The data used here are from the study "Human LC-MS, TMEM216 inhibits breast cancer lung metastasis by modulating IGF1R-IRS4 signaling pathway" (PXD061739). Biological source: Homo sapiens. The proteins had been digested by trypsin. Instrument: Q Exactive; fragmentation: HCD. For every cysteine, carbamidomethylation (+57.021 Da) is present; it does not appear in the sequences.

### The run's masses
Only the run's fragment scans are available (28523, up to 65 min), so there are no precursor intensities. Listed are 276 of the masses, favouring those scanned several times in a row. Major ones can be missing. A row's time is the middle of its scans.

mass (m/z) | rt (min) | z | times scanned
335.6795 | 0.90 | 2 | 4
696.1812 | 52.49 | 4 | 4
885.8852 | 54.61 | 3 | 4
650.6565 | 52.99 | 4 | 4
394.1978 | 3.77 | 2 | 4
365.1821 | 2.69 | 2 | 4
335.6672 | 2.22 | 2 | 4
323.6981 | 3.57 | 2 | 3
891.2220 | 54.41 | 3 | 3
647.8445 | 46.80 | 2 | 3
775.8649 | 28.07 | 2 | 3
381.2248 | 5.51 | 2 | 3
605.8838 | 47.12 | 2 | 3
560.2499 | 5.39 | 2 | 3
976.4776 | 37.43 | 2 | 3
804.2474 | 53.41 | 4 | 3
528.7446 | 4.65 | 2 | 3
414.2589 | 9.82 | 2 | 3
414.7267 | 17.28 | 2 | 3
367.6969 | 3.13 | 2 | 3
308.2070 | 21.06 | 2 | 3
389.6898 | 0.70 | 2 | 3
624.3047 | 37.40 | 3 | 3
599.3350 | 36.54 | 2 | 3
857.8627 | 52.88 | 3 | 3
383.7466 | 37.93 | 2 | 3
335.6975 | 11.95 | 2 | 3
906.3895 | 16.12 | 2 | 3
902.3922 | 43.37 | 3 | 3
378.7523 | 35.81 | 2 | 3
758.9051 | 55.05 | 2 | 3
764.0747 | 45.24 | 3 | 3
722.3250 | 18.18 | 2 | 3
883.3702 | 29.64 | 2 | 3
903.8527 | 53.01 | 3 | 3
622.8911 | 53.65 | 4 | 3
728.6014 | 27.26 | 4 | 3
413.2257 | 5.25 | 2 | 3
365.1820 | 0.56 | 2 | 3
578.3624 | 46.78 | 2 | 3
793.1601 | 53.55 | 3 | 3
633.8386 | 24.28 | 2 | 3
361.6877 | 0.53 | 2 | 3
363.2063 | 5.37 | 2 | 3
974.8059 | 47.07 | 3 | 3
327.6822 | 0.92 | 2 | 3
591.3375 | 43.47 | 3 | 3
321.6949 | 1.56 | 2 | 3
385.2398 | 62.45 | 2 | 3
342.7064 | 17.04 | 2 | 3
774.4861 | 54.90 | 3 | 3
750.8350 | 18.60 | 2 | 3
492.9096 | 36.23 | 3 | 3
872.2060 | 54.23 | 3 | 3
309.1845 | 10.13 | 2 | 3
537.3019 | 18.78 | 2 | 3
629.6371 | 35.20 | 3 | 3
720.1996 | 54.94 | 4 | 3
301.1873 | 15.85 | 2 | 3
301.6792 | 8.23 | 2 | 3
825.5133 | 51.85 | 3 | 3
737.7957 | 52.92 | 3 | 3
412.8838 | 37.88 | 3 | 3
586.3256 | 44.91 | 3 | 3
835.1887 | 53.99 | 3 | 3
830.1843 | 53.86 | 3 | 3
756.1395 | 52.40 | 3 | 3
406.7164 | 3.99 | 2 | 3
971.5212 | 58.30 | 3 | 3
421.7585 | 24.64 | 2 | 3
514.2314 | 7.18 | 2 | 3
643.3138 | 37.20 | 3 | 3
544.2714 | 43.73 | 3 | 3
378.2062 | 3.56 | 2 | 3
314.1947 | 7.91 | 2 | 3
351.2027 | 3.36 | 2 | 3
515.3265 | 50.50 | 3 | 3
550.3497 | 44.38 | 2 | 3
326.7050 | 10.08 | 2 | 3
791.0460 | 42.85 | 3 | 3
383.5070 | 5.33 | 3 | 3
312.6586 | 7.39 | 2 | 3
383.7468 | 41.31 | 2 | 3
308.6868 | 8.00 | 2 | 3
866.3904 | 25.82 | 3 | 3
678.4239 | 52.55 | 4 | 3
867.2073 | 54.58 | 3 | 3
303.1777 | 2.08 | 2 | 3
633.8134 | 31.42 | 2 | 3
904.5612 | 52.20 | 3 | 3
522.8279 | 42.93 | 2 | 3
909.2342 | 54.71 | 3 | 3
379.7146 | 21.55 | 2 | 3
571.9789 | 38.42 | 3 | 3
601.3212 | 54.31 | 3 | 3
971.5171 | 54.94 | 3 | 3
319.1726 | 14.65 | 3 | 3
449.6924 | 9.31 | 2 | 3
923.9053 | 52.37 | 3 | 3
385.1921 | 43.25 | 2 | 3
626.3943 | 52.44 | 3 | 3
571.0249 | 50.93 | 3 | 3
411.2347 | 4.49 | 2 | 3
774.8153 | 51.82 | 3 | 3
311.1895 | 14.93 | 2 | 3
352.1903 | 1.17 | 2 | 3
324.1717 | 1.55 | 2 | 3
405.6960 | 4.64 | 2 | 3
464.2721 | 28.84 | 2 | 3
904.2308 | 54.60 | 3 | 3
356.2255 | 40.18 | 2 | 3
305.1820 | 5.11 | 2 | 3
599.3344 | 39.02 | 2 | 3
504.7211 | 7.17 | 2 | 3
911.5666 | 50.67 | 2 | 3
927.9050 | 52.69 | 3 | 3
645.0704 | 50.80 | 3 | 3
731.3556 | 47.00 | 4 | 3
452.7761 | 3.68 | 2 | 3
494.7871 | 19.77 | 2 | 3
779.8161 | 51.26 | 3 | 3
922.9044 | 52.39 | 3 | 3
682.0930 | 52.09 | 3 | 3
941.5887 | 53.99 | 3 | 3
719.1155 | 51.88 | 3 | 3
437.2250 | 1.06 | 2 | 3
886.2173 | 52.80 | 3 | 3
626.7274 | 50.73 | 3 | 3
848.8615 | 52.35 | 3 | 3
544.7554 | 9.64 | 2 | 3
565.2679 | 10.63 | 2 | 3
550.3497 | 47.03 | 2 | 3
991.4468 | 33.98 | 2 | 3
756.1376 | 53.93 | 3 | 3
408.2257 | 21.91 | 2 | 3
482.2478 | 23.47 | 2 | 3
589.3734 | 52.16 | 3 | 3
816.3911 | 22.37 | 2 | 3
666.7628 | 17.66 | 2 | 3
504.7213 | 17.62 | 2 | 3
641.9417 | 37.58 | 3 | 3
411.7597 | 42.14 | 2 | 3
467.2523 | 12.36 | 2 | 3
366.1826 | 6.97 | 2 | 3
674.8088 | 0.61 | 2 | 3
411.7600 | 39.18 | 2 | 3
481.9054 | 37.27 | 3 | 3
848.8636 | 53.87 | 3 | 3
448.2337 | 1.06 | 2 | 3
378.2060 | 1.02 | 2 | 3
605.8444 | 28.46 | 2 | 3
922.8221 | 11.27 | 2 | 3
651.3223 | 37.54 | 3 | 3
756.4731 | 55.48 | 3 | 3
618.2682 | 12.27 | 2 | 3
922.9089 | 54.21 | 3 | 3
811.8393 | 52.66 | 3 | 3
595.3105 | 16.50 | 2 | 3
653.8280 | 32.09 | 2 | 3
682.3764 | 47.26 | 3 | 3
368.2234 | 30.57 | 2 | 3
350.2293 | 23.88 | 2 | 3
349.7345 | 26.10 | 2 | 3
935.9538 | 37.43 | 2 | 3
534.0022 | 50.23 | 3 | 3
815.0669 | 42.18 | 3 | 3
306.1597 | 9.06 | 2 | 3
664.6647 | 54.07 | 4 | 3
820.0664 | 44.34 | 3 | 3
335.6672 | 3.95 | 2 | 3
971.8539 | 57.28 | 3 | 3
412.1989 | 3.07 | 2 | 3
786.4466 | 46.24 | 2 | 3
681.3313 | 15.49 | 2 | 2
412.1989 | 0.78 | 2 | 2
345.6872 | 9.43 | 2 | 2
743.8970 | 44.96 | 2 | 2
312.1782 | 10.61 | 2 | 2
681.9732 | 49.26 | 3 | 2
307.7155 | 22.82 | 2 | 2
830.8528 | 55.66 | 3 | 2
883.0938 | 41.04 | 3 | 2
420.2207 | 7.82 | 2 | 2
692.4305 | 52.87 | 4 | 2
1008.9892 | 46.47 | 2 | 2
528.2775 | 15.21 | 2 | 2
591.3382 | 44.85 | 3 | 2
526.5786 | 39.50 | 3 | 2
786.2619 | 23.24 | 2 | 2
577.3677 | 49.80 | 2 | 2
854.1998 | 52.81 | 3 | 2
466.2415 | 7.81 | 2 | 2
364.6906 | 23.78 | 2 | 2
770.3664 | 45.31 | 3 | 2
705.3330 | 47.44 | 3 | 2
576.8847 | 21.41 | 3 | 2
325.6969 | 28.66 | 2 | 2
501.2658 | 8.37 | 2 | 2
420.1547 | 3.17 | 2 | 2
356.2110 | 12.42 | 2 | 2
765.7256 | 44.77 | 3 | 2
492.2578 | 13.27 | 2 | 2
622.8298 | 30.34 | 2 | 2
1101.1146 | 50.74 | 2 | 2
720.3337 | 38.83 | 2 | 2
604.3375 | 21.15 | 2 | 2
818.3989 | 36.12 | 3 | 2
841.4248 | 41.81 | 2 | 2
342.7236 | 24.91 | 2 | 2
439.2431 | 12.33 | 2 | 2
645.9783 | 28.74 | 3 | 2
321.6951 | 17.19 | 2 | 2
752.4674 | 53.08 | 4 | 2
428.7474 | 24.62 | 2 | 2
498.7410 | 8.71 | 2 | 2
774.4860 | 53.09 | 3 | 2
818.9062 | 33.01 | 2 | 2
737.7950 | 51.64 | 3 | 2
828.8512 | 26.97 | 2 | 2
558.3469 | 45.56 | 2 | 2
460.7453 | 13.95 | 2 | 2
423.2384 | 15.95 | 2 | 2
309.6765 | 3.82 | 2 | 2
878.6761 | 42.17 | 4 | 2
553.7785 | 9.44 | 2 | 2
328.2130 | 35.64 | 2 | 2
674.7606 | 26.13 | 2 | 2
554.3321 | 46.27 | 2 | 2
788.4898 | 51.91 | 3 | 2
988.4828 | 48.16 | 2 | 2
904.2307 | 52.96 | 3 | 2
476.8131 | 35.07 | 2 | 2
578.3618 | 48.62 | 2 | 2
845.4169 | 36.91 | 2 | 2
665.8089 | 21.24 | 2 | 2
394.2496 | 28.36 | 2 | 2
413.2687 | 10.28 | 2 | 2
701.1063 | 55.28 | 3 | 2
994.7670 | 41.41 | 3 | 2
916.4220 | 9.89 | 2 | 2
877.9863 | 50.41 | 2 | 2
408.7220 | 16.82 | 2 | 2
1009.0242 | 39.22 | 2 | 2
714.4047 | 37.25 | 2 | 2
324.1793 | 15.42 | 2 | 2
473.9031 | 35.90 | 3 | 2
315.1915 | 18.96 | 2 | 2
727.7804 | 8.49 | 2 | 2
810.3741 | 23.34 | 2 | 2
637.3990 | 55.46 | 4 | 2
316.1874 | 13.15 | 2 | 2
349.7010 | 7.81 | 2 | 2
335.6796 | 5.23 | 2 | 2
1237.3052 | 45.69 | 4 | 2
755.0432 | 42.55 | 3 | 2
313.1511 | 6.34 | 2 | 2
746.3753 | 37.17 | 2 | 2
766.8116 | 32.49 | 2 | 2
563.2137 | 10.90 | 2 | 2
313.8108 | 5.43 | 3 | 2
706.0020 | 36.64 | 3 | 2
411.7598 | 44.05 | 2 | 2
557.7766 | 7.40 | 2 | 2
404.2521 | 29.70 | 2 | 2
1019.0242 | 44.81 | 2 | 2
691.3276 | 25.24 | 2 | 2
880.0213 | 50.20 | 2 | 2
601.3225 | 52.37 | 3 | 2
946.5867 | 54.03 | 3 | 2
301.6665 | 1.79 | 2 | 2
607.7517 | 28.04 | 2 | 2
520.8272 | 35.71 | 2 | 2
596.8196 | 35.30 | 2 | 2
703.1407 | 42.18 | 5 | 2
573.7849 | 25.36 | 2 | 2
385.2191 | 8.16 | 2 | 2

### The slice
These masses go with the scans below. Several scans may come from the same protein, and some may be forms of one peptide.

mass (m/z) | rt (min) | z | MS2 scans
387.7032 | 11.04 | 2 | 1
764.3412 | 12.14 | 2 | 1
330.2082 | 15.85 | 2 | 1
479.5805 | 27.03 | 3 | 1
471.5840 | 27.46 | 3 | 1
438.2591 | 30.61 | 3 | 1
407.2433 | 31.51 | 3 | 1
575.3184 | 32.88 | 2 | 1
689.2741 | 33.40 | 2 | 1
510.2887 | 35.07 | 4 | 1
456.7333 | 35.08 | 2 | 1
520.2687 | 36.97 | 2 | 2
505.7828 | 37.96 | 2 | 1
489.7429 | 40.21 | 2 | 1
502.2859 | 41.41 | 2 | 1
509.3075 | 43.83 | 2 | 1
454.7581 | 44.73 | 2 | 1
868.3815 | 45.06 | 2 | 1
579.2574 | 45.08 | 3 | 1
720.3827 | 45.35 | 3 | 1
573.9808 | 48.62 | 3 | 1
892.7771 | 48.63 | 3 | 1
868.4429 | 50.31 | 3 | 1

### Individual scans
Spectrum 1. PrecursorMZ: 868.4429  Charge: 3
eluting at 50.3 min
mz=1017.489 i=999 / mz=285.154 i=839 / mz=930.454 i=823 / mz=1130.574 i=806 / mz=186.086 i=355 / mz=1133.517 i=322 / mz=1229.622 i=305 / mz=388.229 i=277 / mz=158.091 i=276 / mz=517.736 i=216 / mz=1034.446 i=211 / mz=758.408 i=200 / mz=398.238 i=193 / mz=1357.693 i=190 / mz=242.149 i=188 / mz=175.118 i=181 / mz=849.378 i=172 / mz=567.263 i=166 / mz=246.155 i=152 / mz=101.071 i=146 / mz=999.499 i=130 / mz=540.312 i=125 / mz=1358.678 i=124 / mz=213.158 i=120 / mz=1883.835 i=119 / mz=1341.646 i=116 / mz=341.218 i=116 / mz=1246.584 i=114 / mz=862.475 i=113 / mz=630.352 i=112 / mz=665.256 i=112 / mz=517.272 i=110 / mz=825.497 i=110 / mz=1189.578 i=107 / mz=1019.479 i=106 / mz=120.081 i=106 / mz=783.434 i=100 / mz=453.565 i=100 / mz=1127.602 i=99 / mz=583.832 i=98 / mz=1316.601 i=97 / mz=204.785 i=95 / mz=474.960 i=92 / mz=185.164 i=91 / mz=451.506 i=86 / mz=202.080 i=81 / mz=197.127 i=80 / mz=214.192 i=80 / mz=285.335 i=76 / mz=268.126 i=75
Interpretation: NAVLAAM[Oxidation]AEM[Oxidation]VLQVLSGDQLEAAAR
Est. probability: 0.99
Lower-ranked matches: none
Annotation: 101.071 imm(Q), 158.091 a2, 175.118 y1, 185.164 VL-CO internal, 186.086 b2, 213.158 VL internal, 242.149 LQ internal, 246.155 y2, 268.126 b3-NH3, 285.154 b3, 341.218 VLQ internal, 388.229 y4, 398.238 b4, 517.272 y5, 540.312 b6, 630.352 y6, 758.408 y7, 930.454 y9, 1017.489 y10, 1034.446 b10, 1130.574 y11, 1133.517 b11, 1229.622 y12, 1357.693 y13

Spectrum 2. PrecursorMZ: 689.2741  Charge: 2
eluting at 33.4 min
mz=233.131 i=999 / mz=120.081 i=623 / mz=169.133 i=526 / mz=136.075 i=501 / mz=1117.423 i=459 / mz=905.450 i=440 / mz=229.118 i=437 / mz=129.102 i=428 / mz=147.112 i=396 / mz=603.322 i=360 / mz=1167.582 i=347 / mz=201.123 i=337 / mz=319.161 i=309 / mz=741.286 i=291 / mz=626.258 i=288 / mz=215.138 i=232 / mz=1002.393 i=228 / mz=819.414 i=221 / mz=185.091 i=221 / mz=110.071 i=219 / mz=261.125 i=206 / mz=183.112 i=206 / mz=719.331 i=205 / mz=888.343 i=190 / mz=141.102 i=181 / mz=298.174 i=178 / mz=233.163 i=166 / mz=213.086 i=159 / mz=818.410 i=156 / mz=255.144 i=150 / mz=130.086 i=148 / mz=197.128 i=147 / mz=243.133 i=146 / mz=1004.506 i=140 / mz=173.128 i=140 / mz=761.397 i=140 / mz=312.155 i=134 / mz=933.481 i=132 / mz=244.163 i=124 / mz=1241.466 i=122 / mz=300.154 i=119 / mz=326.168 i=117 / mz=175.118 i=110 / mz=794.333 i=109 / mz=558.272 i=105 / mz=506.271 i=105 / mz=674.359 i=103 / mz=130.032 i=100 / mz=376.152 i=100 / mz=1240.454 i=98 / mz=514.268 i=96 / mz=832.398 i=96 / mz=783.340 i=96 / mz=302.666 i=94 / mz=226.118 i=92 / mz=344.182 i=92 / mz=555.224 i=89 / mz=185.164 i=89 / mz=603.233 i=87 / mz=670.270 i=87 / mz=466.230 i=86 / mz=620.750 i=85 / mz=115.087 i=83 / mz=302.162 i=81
Interpretation: M[Oxidation]LDNFDCFGDK
Est. probability: 0.99
Lower-ranked matches: none
Annotation: 120.081 imm(F), 129.102 y1-H2O, 130.086 y1-NH3, 147.112 y1, 197.128 b2-CH4SO, 233.131 a2, 261.125 b2, 312.155 b3-CH4SO, 319.161 y3, 376.152 b3, 466.230 y4, 626.258 y5, 741.286 y6, 888.343 y7, 1002.393 y8, 1117.423 y9

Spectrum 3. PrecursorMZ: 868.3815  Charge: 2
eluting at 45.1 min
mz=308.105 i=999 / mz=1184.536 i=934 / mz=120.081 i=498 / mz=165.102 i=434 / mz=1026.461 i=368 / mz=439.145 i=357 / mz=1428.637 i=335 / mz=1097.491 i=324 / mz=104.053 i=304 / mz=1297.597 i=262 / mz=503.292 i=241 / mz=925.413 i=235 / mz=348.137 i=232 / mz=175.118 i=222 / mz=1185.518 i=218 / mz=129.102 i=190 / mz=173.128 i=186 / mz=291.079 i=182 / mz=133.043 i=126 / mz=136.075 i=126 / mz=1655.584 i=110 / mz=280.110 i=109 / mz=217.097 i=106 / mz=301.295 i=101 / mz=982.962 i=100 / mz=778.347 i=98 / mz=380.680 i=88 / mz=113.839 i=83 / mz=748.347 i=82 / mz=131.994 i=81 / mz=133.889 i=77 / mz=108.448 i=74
Interpretation: FCMISATFCDSQLR
Est. probability: 0.99
Lower-ranked matches: none
Annotation: 104.053 imm(M), 120.081 imm(F), 133.043 imm(C(cam)), 175.118 y1, 280.110 a2, 308.105 b2, 439.145 b3, 503.292 y4, 778.347 y6, 925.413 y7, 1026.461 y8, 1097.491 y9, 1184.536 y10, 1297.597 y11, 1428.637 y12

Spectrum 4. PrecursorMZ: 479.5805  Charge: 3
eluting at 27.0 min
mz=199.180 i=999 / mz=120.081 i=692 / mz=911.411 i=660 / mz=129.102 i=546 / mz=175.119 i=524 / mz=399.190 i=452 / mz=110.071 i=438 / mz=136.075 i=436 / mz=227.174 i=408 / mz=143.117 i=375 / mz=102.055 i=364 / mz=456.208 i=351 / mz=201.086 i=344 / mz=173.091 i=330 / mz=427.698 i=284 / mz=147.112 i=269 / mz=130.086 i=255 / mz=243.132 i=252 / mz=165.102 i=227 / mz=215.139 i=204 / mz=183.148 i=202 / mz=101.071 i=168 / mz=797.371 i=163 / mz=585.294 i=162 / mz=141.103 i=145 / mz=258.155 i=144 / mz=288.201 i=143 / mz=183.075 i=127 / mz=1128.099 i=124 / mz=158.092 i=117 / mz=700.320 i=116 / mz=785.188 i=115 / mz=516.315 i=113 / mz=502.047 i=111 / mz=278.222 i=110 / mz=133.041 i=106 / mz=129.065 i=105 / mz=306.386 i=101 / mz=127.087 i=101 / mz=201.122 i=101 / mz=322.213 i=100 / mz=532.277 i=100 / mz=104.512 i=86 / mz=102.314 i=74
Interpretation: LLEAVGGPDCHLR
Est. probability: 0.99
Lower-ranked matches: none
Annotation: 102.055 imm(E), 110.071 imm(H), 133.041 imm(C(cam)), 158.092 y1-NH3, 173.091 EA-CO internal, 175.119 y1, 183.075 EA-H2O internal, 199.180 a2, 201.086 EA internal, 215.139 LE-CO internal, 227.174 b2, 243.132 LE internal, 288.201 y2, 399.190 y6^2, 427.698 y7^2, 456.208 y8^2, 585.294 y4, 700.320 y5, 797.371 y6, 911.411 y8

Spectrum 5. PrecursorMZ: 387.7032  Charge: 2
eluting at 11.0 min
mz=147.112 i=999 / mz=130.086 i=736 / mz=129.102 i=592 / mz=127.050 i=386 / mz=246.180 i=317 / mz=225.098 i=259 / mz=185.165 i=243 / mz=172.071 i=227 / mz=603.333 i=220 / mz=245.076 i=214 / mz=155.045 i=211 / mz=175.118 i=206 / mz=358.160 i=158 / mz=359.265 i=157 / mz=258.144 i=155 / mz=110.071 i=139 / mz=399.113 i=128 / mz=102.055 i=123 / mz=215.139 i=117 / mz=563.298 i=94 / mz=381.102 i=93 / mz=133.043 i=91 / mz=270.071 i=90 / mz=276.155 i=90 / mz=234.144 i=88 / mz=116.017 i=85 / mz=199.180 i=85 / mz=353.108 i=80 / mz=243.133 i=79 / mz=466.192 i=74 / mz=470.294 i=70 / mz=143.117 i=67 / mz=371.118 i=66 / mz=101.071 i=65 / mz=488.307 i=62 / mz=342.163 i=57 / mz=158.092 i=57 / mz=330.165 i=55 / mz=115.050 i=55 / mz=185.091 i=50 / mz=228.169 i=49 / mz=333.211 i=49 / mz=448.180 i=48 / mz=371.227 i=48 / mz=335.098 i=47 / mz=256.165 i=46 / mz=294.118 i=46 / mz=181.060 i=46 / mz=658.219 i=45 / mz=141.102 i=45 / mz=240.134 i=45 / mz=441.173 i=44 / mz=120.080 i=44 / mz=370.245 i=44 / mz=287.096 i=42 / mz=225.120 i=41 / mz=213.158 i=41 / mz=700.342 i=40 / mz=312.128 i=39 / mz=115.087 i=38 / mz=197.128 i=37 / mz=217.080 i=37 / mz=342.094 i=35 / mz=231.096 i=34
Interpretation: GNDELVK
Est. probability: 0.99
Lower-ranked matches: none
Annotation: 102.055 imm(E), 129.102 y1-H2O, 130.086 y1-NH3, 147.112 y1, 155.045 b2-NH3, 172.071 b2, 185.165 LV-CO internal, 213.158 LV internal, 215.139 EL-CO internal, 217.080 DE-CO internal, 228.169 y2-H2O, 243.133 EL internal, 245.076 DE internal, 246.180 y2, 270.071 b3-NH3, 287.096 b3, 358.160 DEL internal, 359.265 y3, 399.113 b4-NH3, 470.294 y4-H2O, 488.307 y4, 603.333 y5

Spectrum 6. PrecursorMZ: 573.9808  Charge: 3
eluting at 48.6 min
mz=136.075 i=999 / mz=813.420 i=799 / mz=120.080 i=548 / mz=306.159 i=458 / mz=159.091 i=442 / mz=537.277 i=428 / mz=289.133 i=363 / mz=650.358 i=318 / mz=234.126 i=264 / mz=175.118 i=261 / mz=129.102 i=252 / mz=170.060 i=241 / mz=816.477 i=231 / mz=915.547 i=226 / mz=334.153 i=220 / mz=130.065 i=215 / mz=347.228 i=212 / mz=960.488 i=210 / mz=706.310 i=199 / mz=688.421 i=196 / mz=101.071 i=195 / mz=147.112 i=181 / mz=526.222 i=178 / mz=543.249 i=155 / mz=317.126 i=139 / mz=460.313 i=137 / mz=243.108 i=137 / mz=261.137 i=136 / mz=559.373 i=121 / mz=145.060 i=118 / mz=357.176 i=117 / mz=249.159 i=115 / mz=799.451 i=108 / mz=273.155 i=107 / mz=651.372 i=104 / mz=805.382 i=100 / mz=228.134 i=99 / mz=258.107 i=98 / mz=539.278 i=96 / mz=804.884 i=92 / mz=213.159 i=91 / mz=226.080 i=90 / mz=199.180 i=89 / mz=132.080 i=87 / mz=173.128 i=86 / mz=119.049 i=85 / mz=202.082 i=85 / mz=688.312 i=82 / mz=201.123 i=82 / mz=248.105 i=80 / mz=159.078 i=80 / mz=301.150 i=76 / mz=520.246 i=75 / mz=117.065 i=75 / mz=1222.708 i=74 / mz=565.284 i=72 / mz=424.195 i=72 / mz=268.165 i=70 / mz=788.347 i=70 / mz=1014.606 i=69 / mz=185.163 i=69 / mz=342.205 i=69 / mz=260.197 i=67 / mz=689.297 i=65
Interpretation: SGGVNQYVVQEVLSIK
Est. probability: 0.99
Lower-ranked matches: none
Annotation: 101.071 imm(Q), 117.065 a2, 129.102 y1-H2O, 136.075 imm(Y), 145.060 b2, 147.112 y1, 202.082 b3, 260.197 y2, 273.155 a4, 301.150 b4, 347.228 y3, 357.176 VQE internal, 460.313 y4, 526.222 b6-NH3, 543.249 b6, 559.373 y5, 688.421 y6, 706.310 b7, 788.347 b8-NH3, 799.451 y7-NH3, 805.382 b8, 816.477 y7, 915.547 y8, 1014.606 y9

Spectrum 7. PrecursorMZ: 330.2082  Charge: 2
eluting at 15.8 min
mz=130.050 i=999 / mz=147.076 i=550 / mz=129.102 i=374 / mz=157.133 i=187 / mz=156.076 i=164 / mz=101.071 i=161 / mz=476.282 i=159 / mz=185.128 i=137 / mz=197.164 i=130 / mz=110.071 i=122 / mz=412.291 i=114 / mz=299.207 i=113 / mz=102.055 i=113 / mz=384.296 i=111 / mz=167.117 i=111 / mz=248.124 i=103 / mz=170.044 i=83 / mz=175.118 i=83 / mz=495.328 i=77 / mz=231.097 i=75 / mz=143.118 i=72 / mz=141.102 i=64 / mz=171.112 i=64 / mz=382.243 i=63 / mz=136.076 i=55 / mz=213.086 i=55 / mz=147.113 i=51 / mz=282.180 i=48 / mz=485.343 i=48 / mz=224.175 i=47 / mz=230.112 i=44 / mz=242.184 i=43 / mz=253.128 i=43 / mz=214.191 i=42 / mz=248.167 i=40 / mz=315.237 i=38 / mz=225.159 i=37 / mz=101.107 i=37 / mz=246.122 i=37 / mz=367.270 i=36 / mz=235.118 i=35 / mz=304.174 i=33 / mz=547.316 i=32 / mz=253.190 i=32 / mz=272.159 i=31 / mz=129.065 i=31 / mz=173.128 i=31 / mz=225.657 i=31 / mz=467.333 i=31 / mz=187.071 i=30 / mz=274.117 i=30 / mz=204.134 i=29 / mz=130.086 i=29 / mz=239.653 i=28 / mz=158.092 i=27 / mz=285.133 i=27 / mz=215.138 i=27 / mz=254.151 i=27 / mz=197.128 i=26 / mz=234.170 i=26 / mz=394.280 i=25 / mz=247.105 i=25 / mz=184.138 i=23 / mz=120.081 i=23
Interpretation: TIGVAAK
Est. probability: 0.55
Lower-ranked matches: none
Annotation: 101.107 imm(K), 129.102 y1-H2O, 130.086 y1-NH3, 147.113 y1, 197.128 b2-H2O, 215.138 b2, 254.151 b3-H2O, 272.159 b3

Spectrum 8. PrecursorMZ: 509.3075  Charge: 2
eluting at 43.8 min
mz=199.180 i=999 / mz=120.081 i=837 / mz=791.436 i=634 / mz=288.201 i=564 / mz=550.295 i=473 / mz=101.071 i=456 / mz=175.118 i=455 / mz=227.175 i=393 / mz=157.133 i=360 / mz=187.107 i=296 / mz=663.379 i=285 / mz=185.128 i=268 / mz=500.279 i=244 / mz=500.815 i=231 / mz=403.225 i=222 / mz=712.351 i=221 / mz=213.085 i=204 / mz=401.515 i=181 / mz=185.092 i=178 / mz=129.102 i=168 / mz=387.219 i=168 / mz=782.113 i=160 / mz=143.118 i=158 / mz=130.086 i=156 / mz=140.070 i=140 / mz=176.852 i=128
Interpretation: LLQLFVER
Est. probability: 0.99
Lower-ranked matches: none
Annotation: 101.071 imm(Q), 120.081 imm(F), 175.118 y1, 199.180 a2, 227.175 b2, 387.219 y6-H2O^2, 403.225 y3, 550.295 y4, 663.379 y5, 791.436 y6

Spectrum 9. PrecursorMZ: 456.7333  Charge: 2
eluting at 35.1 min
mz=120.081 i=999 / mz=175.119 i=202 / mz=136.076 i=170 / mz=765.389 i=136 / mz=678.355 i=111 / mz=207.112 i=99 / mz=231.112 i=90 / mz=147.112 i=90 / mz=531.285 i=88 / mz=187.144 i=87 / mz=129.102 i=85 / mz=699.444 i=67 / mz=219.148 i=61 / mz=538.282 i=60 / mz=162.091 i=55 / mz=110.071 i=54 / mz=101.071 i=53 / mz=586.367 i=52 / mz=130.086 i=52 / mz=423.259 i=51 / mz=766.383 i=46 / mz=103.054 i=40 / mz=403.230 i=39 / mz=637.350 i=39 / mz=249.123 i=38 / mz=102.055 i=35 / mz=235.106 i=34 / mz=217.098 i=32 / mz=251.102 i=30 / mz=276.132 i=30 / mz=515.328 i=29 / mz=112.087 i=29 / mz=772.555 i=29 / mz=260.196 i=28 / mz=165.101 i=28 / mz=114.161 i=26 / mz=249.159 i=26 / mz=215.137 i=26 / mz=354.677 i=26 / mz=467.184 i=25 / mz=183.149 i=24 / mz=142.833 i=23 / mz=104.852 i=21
Interpretation: FSFQIDR
Est. probability: 0.98
Lower-ranked matches: none
Annotation: 101.071 imm(Q), 112.087 imm(R-NH3), 120.081 imm(F), 175.119 y1, 207.112 a2, 217.098 b2-H2O, 235.106 b2, 276.132 FQ internal, 403.230 y3, 531.285 y4, 678.355 y5, 765.389 y6

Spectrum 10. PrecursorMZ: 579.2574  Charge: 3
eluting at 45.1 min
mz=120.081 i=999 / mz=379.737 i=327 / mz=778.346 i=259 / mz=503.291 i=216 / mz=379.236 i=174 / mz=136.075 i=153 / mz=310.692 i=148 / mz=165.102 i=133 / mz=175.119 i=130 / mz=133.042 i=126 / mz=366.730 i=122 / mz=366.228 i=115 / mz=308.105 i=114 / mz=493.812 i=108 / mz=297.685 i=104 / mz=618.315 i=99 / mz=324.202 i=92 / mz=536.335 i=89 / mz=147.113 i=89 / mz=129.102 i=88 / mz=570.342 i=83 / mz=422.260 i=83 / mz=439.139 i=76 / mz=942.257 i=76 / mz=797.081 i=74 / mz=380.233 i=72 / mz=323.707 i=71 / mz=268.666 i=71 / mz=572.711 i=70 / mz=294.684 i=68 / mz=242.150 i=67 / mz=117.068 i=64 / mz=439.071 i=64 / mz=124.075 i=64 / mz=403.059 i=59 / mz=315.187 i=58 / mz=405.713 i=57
The same neutral mass as scan 3, at another charge and at about the same time. The peaks in common include scan 3's b2, b3, y1, y4 and y6.
Interpretation: FCMISATFCDSQLR
Est. probability: 0.90
Lower-ranked matches: none
Annotation: 120.081 imm(F), 133.042 imm(C(cam)), 175.119 y1, 308.105 b2, 439.139 b3, 503.291 y4, 618.315 y5, 778.346 y6

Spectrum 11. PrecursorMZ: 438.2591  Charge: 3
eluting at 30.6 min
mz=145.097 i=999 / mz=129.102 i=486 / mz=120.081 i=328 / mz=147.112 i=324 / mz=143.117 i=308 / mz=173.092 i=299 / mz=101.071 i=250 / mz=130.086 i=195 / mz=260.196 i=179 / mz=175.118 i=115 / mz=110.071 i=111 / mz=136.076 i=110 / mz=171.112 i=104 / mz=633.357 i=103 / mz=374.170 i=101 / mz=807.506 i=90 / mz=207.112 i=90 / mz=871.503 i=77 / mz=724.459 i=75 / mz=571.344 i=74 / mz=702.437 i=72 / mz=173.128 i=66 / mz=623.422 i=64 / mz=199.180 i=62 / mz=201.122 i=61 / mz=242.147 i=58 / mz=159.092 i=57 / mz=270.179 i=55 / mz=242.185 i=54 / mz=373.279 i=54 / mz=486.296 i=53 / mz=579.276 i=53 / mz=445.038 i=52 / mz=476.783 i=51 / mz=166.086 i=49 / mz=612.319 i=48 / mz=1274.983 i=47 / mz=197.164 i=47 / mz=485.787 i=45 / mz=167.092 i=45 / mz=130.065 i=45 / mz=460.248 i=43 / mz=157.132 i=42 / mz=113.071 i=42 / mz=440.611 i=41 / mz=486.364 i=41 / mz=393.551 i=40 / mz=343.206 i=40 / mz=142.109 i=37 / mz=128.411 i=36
Interpretation: TAGLVM[Oxidation]THLILK
Est. probability: 0.99
Lower-ranked matches: none
Annotation: 110.071 imm(H), 129.102 y1-H2O, 130.086 y1-NH3, 143.117 GL-CO internal, 145.097 a2, 147.112 y1, 171.112 GL internal, 173.092 b2, 242.147 AGL internal, 242.185 y2-H2O, 260.196 y2, 270.179 GLV internal, 373.279 y3, 476.783 y8-H2O^2, 485.787 y8^2, 486.364 y4, 623.422 y5, 724.459 y6, 807.506 y7-CH4SO, 871.503 y7

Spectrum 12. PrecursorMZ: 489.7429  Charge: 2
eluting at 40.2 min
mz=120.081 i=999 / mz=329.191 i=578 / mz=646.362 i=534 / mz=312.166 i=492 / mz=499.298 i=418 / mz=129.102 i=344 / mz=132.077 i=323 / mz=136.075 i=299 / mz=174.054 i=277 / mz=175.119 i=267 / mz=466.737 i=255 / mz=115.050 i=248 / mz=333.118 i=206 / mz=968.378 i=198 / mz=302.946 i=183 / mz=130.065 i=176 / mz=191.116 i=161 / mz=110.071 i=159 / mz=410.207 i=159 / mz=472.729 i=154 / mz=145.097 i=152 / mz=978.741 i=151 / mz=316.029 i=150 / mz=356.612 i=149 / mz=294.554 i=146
Interpretation: NAM[Oxidation]RISDR
Est. probability: 0.85
Lower-ranked matches: none
Annotation: 175.119 y1, 333.118 b3, 646.362 y5

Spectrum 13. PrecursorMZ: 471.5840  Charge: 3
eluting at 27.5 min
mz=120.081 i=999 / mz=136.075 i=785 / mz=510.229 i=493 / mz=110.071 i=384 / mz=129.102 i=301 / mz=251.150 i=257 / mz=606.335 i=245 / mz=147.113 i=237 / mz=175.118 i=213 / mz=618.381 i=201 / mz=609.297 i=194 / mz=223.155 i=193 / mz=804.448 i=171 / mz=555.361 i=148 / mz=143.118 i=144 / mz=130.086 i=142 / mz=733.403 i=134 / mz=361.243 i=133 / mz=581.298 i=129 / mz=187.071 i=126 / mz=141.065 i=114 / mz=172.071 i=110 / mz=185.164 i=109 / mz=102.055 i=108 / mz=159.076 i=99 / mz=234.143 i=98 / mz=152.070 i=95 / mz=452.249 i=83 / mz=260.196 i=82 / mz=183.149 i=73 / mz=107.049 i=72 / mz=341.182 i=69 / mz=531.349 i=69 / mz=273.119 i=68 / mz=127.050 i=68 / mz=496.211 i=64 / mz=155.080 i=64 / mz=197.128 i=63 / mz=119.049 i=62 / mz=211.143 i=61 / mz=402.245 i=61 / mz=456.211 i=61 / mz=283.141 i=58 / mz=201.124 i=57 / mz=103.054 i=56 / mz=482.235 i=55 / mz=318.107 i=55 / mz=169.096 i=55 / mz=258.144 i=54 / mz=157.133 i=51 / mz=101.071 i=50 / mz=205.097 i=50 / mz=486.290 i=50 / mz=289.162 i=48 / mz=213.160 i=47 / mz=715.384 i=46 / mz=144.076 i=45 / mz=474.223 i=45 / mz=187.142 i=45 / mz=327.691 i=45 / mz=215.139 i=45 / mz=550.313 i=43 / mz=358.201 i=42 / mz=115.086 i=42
Interpretation: HISDGVADSGLTLK
Est. probability: 0.99
Lower-ranked matches: none
Annotation: 110.071 imm(H), 129.102 y1-H2O, 130.086 y1-NH3, 147.113 y1, 223.155 a2, 251.150 b2, 258.144 SGL internal, 260.196 y2, 358.201 y7-H2O^2, 361.243 y3, 482.235 a5, 510.229 b5, 531.349 y5, 609.297 b6, 618.381 y6, 733.403 y7, 804.448 y8

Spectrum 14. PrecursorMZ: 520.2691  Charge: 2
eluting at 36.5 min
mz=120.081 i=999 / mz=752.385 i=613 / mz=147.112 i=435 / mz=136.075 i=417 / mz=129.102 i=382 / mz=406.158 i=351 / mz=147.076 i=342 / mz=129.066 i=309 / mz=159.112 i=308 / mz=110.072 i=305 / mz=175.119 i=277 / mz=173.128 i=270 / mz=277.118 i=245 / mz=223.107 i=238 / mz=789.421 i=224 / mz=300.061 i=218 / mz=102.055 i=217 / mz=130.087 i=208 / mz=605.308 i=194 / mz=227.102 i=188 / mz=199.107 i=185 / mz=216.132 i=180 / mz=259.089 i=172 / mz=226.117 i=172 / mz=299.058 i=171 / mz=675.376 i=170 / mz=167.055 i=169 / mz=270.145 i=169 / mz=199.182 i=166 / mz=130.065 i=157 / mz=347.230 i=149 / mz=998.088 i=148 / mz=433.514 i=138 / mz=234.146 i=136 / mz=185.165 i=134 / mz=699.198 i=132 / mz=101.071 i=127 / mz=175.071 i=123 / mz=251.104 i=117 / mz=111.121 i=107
Interpretation: SSIFEEISK
Est. probability: 0.99
Lower-ranked matches: none
Annotation: 102.055 imm(E), 120.081 imm(F), 129.102 y1-H2O, 130.087 y1-NH3, 147.076 a2, 147.112 y1, 175.071 b2, 216.132 y2-H2O, 234.146 y2, 270.145 b3-H2O, 347.230 y3, 406.158 FEE internal, 605.308 y5, 752.385 y6

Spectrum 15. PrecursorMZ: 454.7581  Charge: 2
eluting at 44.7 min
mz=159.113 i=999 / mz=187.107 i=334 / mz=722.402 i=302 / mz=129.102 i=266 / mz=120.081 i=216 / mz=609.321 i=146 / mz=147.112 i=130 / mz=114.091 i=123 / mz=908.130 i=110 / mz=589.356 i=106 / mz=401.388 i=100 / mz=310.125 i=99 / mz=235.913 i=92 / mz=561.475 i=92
Interpretation: SVLDSFLK
Est. probability: 0.90
Lower-ranked matches: none
Annotation: 120.081 imm(F), 129.102 y1-H2O, 147.112 y1, 159.113 a2, 187.107 b2, 609.321 y5, 722.402 y6

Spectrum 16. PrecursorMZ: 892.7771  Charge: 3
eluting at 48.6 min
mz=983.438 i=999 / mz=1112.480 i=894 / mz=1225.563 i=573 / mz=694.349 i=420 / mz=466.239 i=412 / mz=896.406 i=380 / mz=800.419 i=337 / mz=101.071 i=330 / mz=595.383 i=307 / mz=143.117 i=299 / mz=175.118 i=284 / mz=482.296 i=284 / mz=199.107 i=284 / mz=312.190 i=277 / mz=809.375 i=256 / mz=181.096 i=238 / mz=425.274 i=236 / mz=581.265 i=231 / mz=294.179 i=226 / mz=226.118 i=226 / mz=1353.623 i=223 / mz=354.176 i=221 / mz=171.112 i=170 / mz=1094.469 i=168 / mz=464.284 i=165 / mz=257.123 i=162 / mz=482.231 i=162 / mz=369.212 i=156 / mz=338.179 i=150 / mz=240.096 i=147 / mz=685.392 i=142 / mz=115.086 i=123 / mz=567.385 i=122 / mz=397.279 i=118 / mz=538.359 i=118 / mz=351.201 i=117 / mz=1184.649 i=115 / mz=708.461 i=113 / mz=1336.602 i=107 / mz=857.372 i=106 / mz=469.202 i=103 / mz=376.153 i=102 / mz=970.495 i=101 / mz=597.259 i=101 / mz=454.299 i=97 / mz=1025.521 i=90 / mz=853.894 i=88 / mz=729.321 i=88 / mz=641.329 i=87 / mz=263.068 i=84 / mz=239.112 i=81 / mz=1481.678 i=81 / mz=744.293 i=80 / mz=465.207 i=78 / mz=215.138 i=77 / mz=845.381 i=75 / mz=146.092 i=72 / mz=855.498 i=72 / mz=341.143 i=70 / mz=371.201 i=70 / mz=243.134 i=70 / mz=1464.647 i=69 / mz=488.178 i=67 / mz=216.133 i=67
Interpretation: no reliable match

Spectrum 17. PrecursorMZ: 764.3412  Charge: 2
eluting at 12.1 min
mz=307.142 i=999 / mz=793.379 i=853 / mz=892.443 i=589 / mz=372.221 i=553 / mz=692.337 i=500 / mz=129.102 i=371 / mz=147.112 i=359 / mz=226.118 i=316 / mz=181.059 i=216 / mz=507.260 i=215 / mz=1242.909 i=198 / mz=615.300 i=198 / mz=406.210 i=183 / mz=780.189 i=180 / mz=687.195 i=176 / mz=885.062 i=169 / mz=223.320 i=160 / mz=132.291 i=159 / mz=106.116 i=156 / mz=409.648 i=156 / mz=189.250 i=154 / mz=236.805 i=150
Interpretation: ESTGNM[Oxidation]VTGQTVCK
Est. probability: 0.99
Lower-ranked matches: none
Annotation: 129.102 y1-H2O, 147.112 y1, 307.142 y2, 406.210 y3, 507.260 y4, 692.337 y6, 793.379 y7, 892.443 y8

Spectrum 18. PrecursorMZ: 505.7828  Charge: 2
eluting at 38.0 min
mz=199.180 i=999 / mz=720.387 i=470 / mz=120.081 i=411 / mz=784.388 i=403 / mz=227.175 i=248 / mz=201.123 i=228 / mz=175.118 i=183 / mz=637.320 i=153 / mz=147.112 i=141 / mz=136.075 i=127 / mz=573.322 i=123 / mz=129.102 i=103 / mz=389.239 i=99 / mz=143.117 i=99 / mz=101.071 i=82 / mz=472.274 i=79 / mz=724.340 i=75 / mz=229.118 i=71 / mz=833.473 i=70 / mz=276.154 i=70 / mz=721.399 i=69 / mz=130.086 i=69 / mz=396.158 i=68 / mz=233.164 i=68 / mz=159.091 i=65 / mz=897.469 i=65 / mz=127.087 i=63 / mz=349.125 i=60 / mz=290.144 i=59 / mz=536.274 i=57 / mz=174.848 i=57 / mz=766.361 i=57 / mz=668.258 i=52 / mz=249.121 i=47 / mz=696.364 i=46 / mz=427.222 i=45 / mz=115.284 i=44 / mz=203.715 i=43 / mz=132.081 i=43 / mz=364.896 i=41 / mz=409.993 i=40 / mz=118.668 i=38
Interpretation: LLFTM[Oxidation]LEK
Est. probability: 0.99
Lower-ranked matches: none
Annotation: 120.081 imm(F), 129.102 y1-H2O, 130.086 y1-NH3, 147.112 y1, 199.180 a2, 227.175 b2, 249.121 FT internal, 276.154 y2, 389.239 y3, 396.158 FTM[Oxidation] internal, 472.274 y4-CH4SO, 536.274 y4, 573.322 y5-CH4SO, 637.320 y5, 720.387 y6-CH4SO, 784.388 y6, 833.473 y7-CH4SO, 897.469 y7

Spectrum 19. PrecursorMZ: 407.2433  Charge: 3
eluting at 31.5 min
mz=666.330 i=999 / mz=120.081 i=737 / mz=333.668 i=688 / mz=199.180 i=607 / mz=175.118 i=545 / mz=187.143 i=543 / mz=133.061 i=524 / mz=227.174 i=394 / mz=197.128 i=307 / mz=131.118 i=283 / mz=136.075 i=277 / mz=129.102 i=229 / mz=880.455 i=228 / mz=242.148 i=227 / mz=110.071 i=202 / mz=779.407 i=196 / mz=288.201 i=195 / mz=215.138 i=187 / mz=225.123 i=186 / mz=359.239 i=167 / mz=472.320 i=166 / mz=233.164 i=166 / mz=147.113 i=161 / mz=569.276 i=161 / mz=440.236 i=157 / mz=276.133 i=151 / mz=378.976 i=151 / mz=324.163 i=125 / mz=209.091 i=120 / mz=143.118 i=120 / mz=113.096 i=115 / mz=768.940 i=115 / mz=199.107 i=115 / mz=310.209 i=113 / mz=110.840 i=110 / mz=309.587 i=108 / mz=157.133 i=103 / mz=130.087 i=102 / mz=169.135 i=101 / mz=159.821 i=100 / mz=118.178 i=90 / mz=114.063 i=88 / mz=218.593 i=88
Interpretation: ILLTLPEQHR
Est. probability: 0.99
Lower-ranked matches: none
Annotation: 110.071 imm(H), 175.118 y1, 187.143 LT-CO internal, 197.128 LT-H2O internal, 199.180 a2, 215.138 LT internal, 227.174 b2, 333.668 y5^2, 440.236 y3, 569.276 y4, 666.330 y5, 779.407 y6, 880.455 y7

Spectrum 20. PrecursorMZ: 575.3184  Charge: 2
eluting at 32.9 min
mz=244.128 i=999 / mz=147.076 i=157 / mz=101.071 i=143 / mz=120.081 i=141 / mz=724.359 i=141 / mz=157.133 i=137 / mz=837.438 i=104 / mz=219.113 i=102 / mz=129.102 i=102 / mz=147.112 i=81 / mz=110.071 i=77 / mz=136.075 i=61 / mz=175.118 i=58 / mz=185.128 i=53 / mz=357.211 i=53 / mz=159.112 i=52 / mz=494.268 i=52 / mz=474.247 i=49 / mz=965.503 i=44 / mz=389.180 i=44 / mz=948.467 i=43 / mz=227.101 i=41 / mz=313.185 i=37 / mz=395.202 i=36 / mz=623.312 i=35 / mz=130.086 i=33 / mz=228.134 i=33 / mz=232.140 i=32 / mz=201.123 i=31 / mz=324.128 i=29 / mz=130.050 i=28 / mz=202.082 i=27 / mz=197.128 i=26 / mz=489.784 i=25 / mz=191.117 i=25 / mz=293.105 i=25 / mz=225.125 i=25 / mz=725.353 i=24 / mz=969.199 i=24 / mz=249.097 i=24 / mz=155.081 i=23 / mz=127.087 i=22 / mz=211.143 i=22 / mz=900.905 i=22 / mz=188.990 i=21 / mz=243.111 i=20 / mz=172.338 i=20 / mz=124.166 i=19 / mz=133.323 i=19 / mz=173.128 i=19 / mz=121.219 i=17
Interpretation: ALQLTEVYGR
Est. probability: 0.99
Lower-ranked matches: none
Annotation: 101.071 imm(Q), 136.075 imm(Y), 157.133 a2, 175.118 y1, 185.128 b2, 232.140 y2, 313.185 b3, 395.202 y3, 474.247 y8-H2O^2, 494.268 y4, 623.312 y5, 724.359 y6, 837.438 y7, 948.467 y8-NH3, 965.503 y8

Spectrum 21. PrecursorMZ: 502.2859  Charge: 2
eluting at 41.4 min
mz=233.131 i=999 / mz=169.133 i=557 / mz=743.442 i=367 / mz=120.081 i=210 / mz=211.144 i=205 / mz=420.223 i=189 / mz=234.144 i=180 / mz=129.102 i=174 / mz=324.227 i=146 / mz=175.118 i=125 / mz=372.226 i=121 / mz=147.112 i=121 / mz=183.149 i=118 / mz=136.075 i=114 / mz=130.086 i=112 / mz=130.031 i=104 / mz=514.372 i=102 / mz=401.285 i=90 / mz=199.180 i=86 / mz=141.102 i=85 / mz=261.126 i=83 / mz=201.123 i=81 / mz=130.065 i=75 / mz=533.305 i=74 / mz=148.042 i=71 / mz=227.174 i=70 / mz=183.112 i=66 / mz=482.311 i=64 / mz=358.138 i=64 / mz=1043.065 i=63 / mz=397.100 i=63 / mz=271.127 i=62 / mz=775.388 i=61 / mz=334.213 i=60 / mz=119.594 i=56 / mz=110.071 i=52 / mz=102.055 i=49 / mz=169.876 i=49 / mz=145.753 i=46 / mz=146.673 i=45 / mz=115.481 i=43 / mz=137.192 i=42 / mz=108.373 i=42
Interpretation: M[Oxidation]LPLIWSK
Est. probability: 0.99
Lower-ranked matches: none
Annotation: 129.102 y1-H2O, 130.086 y1-NH3, 147.112 y1, 183.149 LP-CO internal, 199.180 LI-CO internal, 211.144 LP internal, 227.174 LI internal, 233.131 a2, 234.144 y2, 261.126 b2, 324.227 LPL internal, 372.226 y6^2, 420.223 y3, 533.305 y4, 743.442 y6

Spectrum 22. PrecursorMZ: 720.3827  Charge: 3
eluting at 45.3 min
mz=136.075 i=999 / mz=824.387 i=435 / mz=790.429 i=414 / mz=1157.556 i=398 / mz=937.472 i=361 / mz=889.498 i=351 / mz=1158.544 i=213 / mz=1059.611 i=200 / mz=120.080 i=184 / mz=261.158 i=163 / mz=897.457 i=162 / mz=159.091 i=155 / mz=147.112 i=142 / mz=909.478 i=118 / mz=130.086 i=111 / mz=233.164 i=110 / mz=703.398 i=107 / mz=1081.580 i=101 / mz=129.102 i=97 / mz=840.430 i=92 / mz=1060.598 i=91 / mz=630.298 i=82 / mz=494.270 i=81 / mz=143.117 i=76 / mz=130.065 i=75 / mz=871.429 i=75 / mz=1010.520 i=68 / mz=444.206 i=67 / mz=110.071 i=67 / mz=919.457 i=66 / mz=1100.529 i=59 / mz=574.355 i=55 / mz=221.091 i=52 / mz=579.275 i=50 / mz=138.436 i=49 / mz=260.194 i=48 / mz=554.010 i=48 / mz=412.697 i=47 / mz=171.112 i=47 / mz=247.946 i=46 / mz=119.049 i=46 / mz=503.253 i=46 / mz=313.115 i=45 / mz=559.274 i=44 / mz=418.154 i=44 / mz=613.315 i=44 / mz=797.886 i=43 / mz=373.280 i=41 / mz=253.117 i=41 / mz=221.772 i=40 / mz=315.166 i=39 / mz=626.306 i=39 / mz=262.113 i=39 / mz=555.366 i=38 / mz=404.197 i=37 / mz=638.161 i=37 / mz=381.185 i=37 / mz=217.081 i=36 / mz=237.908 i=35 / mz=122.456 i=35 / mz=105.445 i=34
Interpretation: VGSHITGGDIYGIVSENSLIK
Est. probability: 0.99
Lower-ranked matches: none
Annotation: 110.071 imm(H), 129.102 a2, 130.086 y1-NH3, 136.075 imm(Y), 143.117 GI-CO internal, 147.112 y1, 171.112 GI internal, 217.081 SE internal, 221.091 YG internal, 260.194 y2, 315.166 NSL internal, 373.280 y3, 381.185 b4, 412.697 b9^2, 418.154 SENS internal, 444.206 ENSL internal, 494.270 b5, 574.355 y5, 579.275 b12^2, 703.398 y6, 790.429 y7, 824.387 b9, 889.498 y8, 909.478 a10, 919.457 b10-H2O, 937.472 b10, 1059.611 y10, 1100.529 b11, 1157.556 b12

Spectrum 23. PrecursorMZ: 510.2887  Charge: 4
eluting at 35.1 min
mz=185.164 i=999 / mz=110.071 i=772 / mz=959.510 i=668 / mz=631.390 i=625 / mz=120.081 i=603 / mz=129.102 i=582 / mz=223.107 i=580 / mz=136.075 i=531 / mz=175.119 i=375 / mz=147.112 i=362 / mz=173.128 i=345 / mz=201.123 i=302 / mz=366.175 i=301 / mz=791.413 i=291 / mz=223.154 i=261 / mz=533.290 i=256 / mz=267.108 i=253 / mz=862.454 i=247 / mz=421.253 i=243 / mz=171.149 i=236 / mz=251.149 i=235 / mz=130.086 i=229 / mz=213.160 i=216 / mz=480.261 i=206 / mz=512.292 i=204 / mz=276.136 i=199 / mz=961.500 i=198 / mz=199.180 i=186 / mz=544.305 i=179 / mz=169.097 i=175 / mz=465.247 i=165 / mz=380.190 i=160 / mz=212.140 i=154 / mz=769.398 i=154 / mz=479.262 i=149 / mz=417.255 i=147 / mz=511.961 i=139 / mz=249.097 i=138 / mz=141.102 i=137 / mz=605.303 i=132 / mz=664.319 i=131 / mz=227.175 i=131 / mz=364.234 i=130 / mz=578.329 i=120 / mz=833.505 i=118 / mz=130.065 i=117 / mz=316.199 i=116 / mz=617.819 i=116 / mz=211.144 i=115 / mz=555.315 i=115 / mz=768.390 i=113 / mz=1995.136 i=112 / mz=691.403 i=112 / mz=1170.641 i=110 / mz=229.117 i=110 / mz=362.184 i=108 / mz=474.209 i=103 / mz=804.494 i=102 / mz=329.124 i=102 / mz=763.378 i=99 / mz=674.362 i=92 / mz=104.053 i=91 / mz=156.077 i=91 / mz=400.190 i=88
Interpretation: IVVEHIIM[Oxidation]KPACPLFVR
Est. probability: 0.99
Lower-ranked matches: none
Annotation: 104.053 imm(M), 110.071 imm(H), 120.081 imm(F), 141.102 PA-CO internal, 169.097 PA internal, 175.119 y1, 185.164 a2, 199.180 II-CO internal, 201.123 VE-CO internal, 211.144 PL internal, 213.160 b2, 223.154 HI-CO internal, 227.175 II internal, 229.117 VE internal, 249.097 EH-H2O internal, 251.149 HI internal, 267.108 EH internal, 276.136 M[Oxidation]K internal, 316.199 y5^2, 329.124 PAC internal, 364.234 HII internal, 366.175 VEH internal, 380.190 EHI internal, 421.253 y3, 465.247 VVEH internal, 479.262 VEHI internal, 480.261 y8^2, 533.290 y13^3, 544.305 y9^2, 578.329 b5, 617.819 y10^2, 631.390 y5, 674.362 y11^2, 691.403 b6, 791.413 y6, 804.494 b7, 862.454 y7, 959.510 y8, 1170.641 y10-CH4SO

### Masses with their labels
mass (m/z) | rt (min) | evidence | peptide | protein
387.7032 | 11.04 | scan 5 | GNDELVK | NCAPD2
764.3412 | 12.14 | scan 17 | ESTGNM[Oxidation]VTGQTVCK | NCAPD2
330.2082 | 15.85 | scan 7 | TIGVAAK (uncertain) | -
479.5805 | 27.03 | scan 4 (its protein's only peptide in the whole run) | LLEAVGGPDCHLR | SCFD2 (rests on one peptide)
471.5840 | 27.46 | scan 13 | HISDGVADSGLTLK | RHOT1
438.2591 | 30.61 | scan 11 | TAGLVM[Oxidation]THLILK | NCAPD2
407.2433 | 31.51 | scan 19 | ILLTLPEQHR | ZFYVE26
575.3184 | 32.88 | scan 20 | ALQLTEVYGR | ZFYVE26
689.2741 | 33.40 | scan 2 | M[Oxidation]LDNFDCFGDK | NCAPD2
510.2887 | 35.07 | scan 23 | IVVEHIIM[Oxidation]KPACPLFVR | TMEM33
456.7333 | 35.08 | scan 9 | FSFQIDR | SPG11
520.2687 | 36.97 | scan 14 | SSIFEEISK | SPG11
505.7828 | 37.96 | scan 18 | LLFTM[Oxidation]LEK | NCAPD2
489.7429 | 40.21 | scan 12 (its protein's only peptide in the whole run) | NAM[Oxidation]RISDR | BCKDK (rests on one peptide)
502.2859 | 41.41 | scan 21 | M[Oxidation]LPLIWSK | NCAPD2
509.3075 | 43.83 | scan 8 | LLQLFVER | SPG11
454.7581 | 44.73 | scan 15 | SVLDSFLK | SPG11
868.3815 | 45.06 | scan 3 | FCMISATFCDSQLR | NCAPD2
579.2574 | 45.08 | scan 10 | FCMISATFCDSQLR | NCAPD2
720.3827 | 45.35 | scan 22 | VGSHITGGDIYGIVSENSLIK | ATP6V1A
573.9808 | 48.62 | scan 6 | SGGVNQYVVQEVLSIK | NCAPD2
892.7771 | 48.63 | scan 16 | unknown | -
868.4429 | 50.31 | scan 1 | NAVLAAM[Oxidation]AEM[Oxidation]VLQVLSGDQLEAAAR | NCAPD2

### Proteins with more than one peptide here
- Scans 1, 2, 3, 5, 6, 10, 11, 17, 18 and 21: 9 peptides of Condensin complex subunit 1 (NCAPD2, Q15021). These scans cover residues 20-35, 335-359, 584-597, 610-616, 678-685, 1044-1065, 1111-1122 and 1243-1253 of its 1401 residues.
- Scans 8, 9, 14 and 15: 4 peptides of Spatacsin (SPG11, Q96JI7). These scans cover residues 330-336, 828-835, 1622-1629 and 2375-2383 of its 2443 residues.
- Scans 19 and 20: 2 peptides of Zinc finger FYVE domain-containing protein 26 (ZFYVE26, Q68DK2). These scans cover residues 1429-1438 and 1659-1668 of its 2539 residues.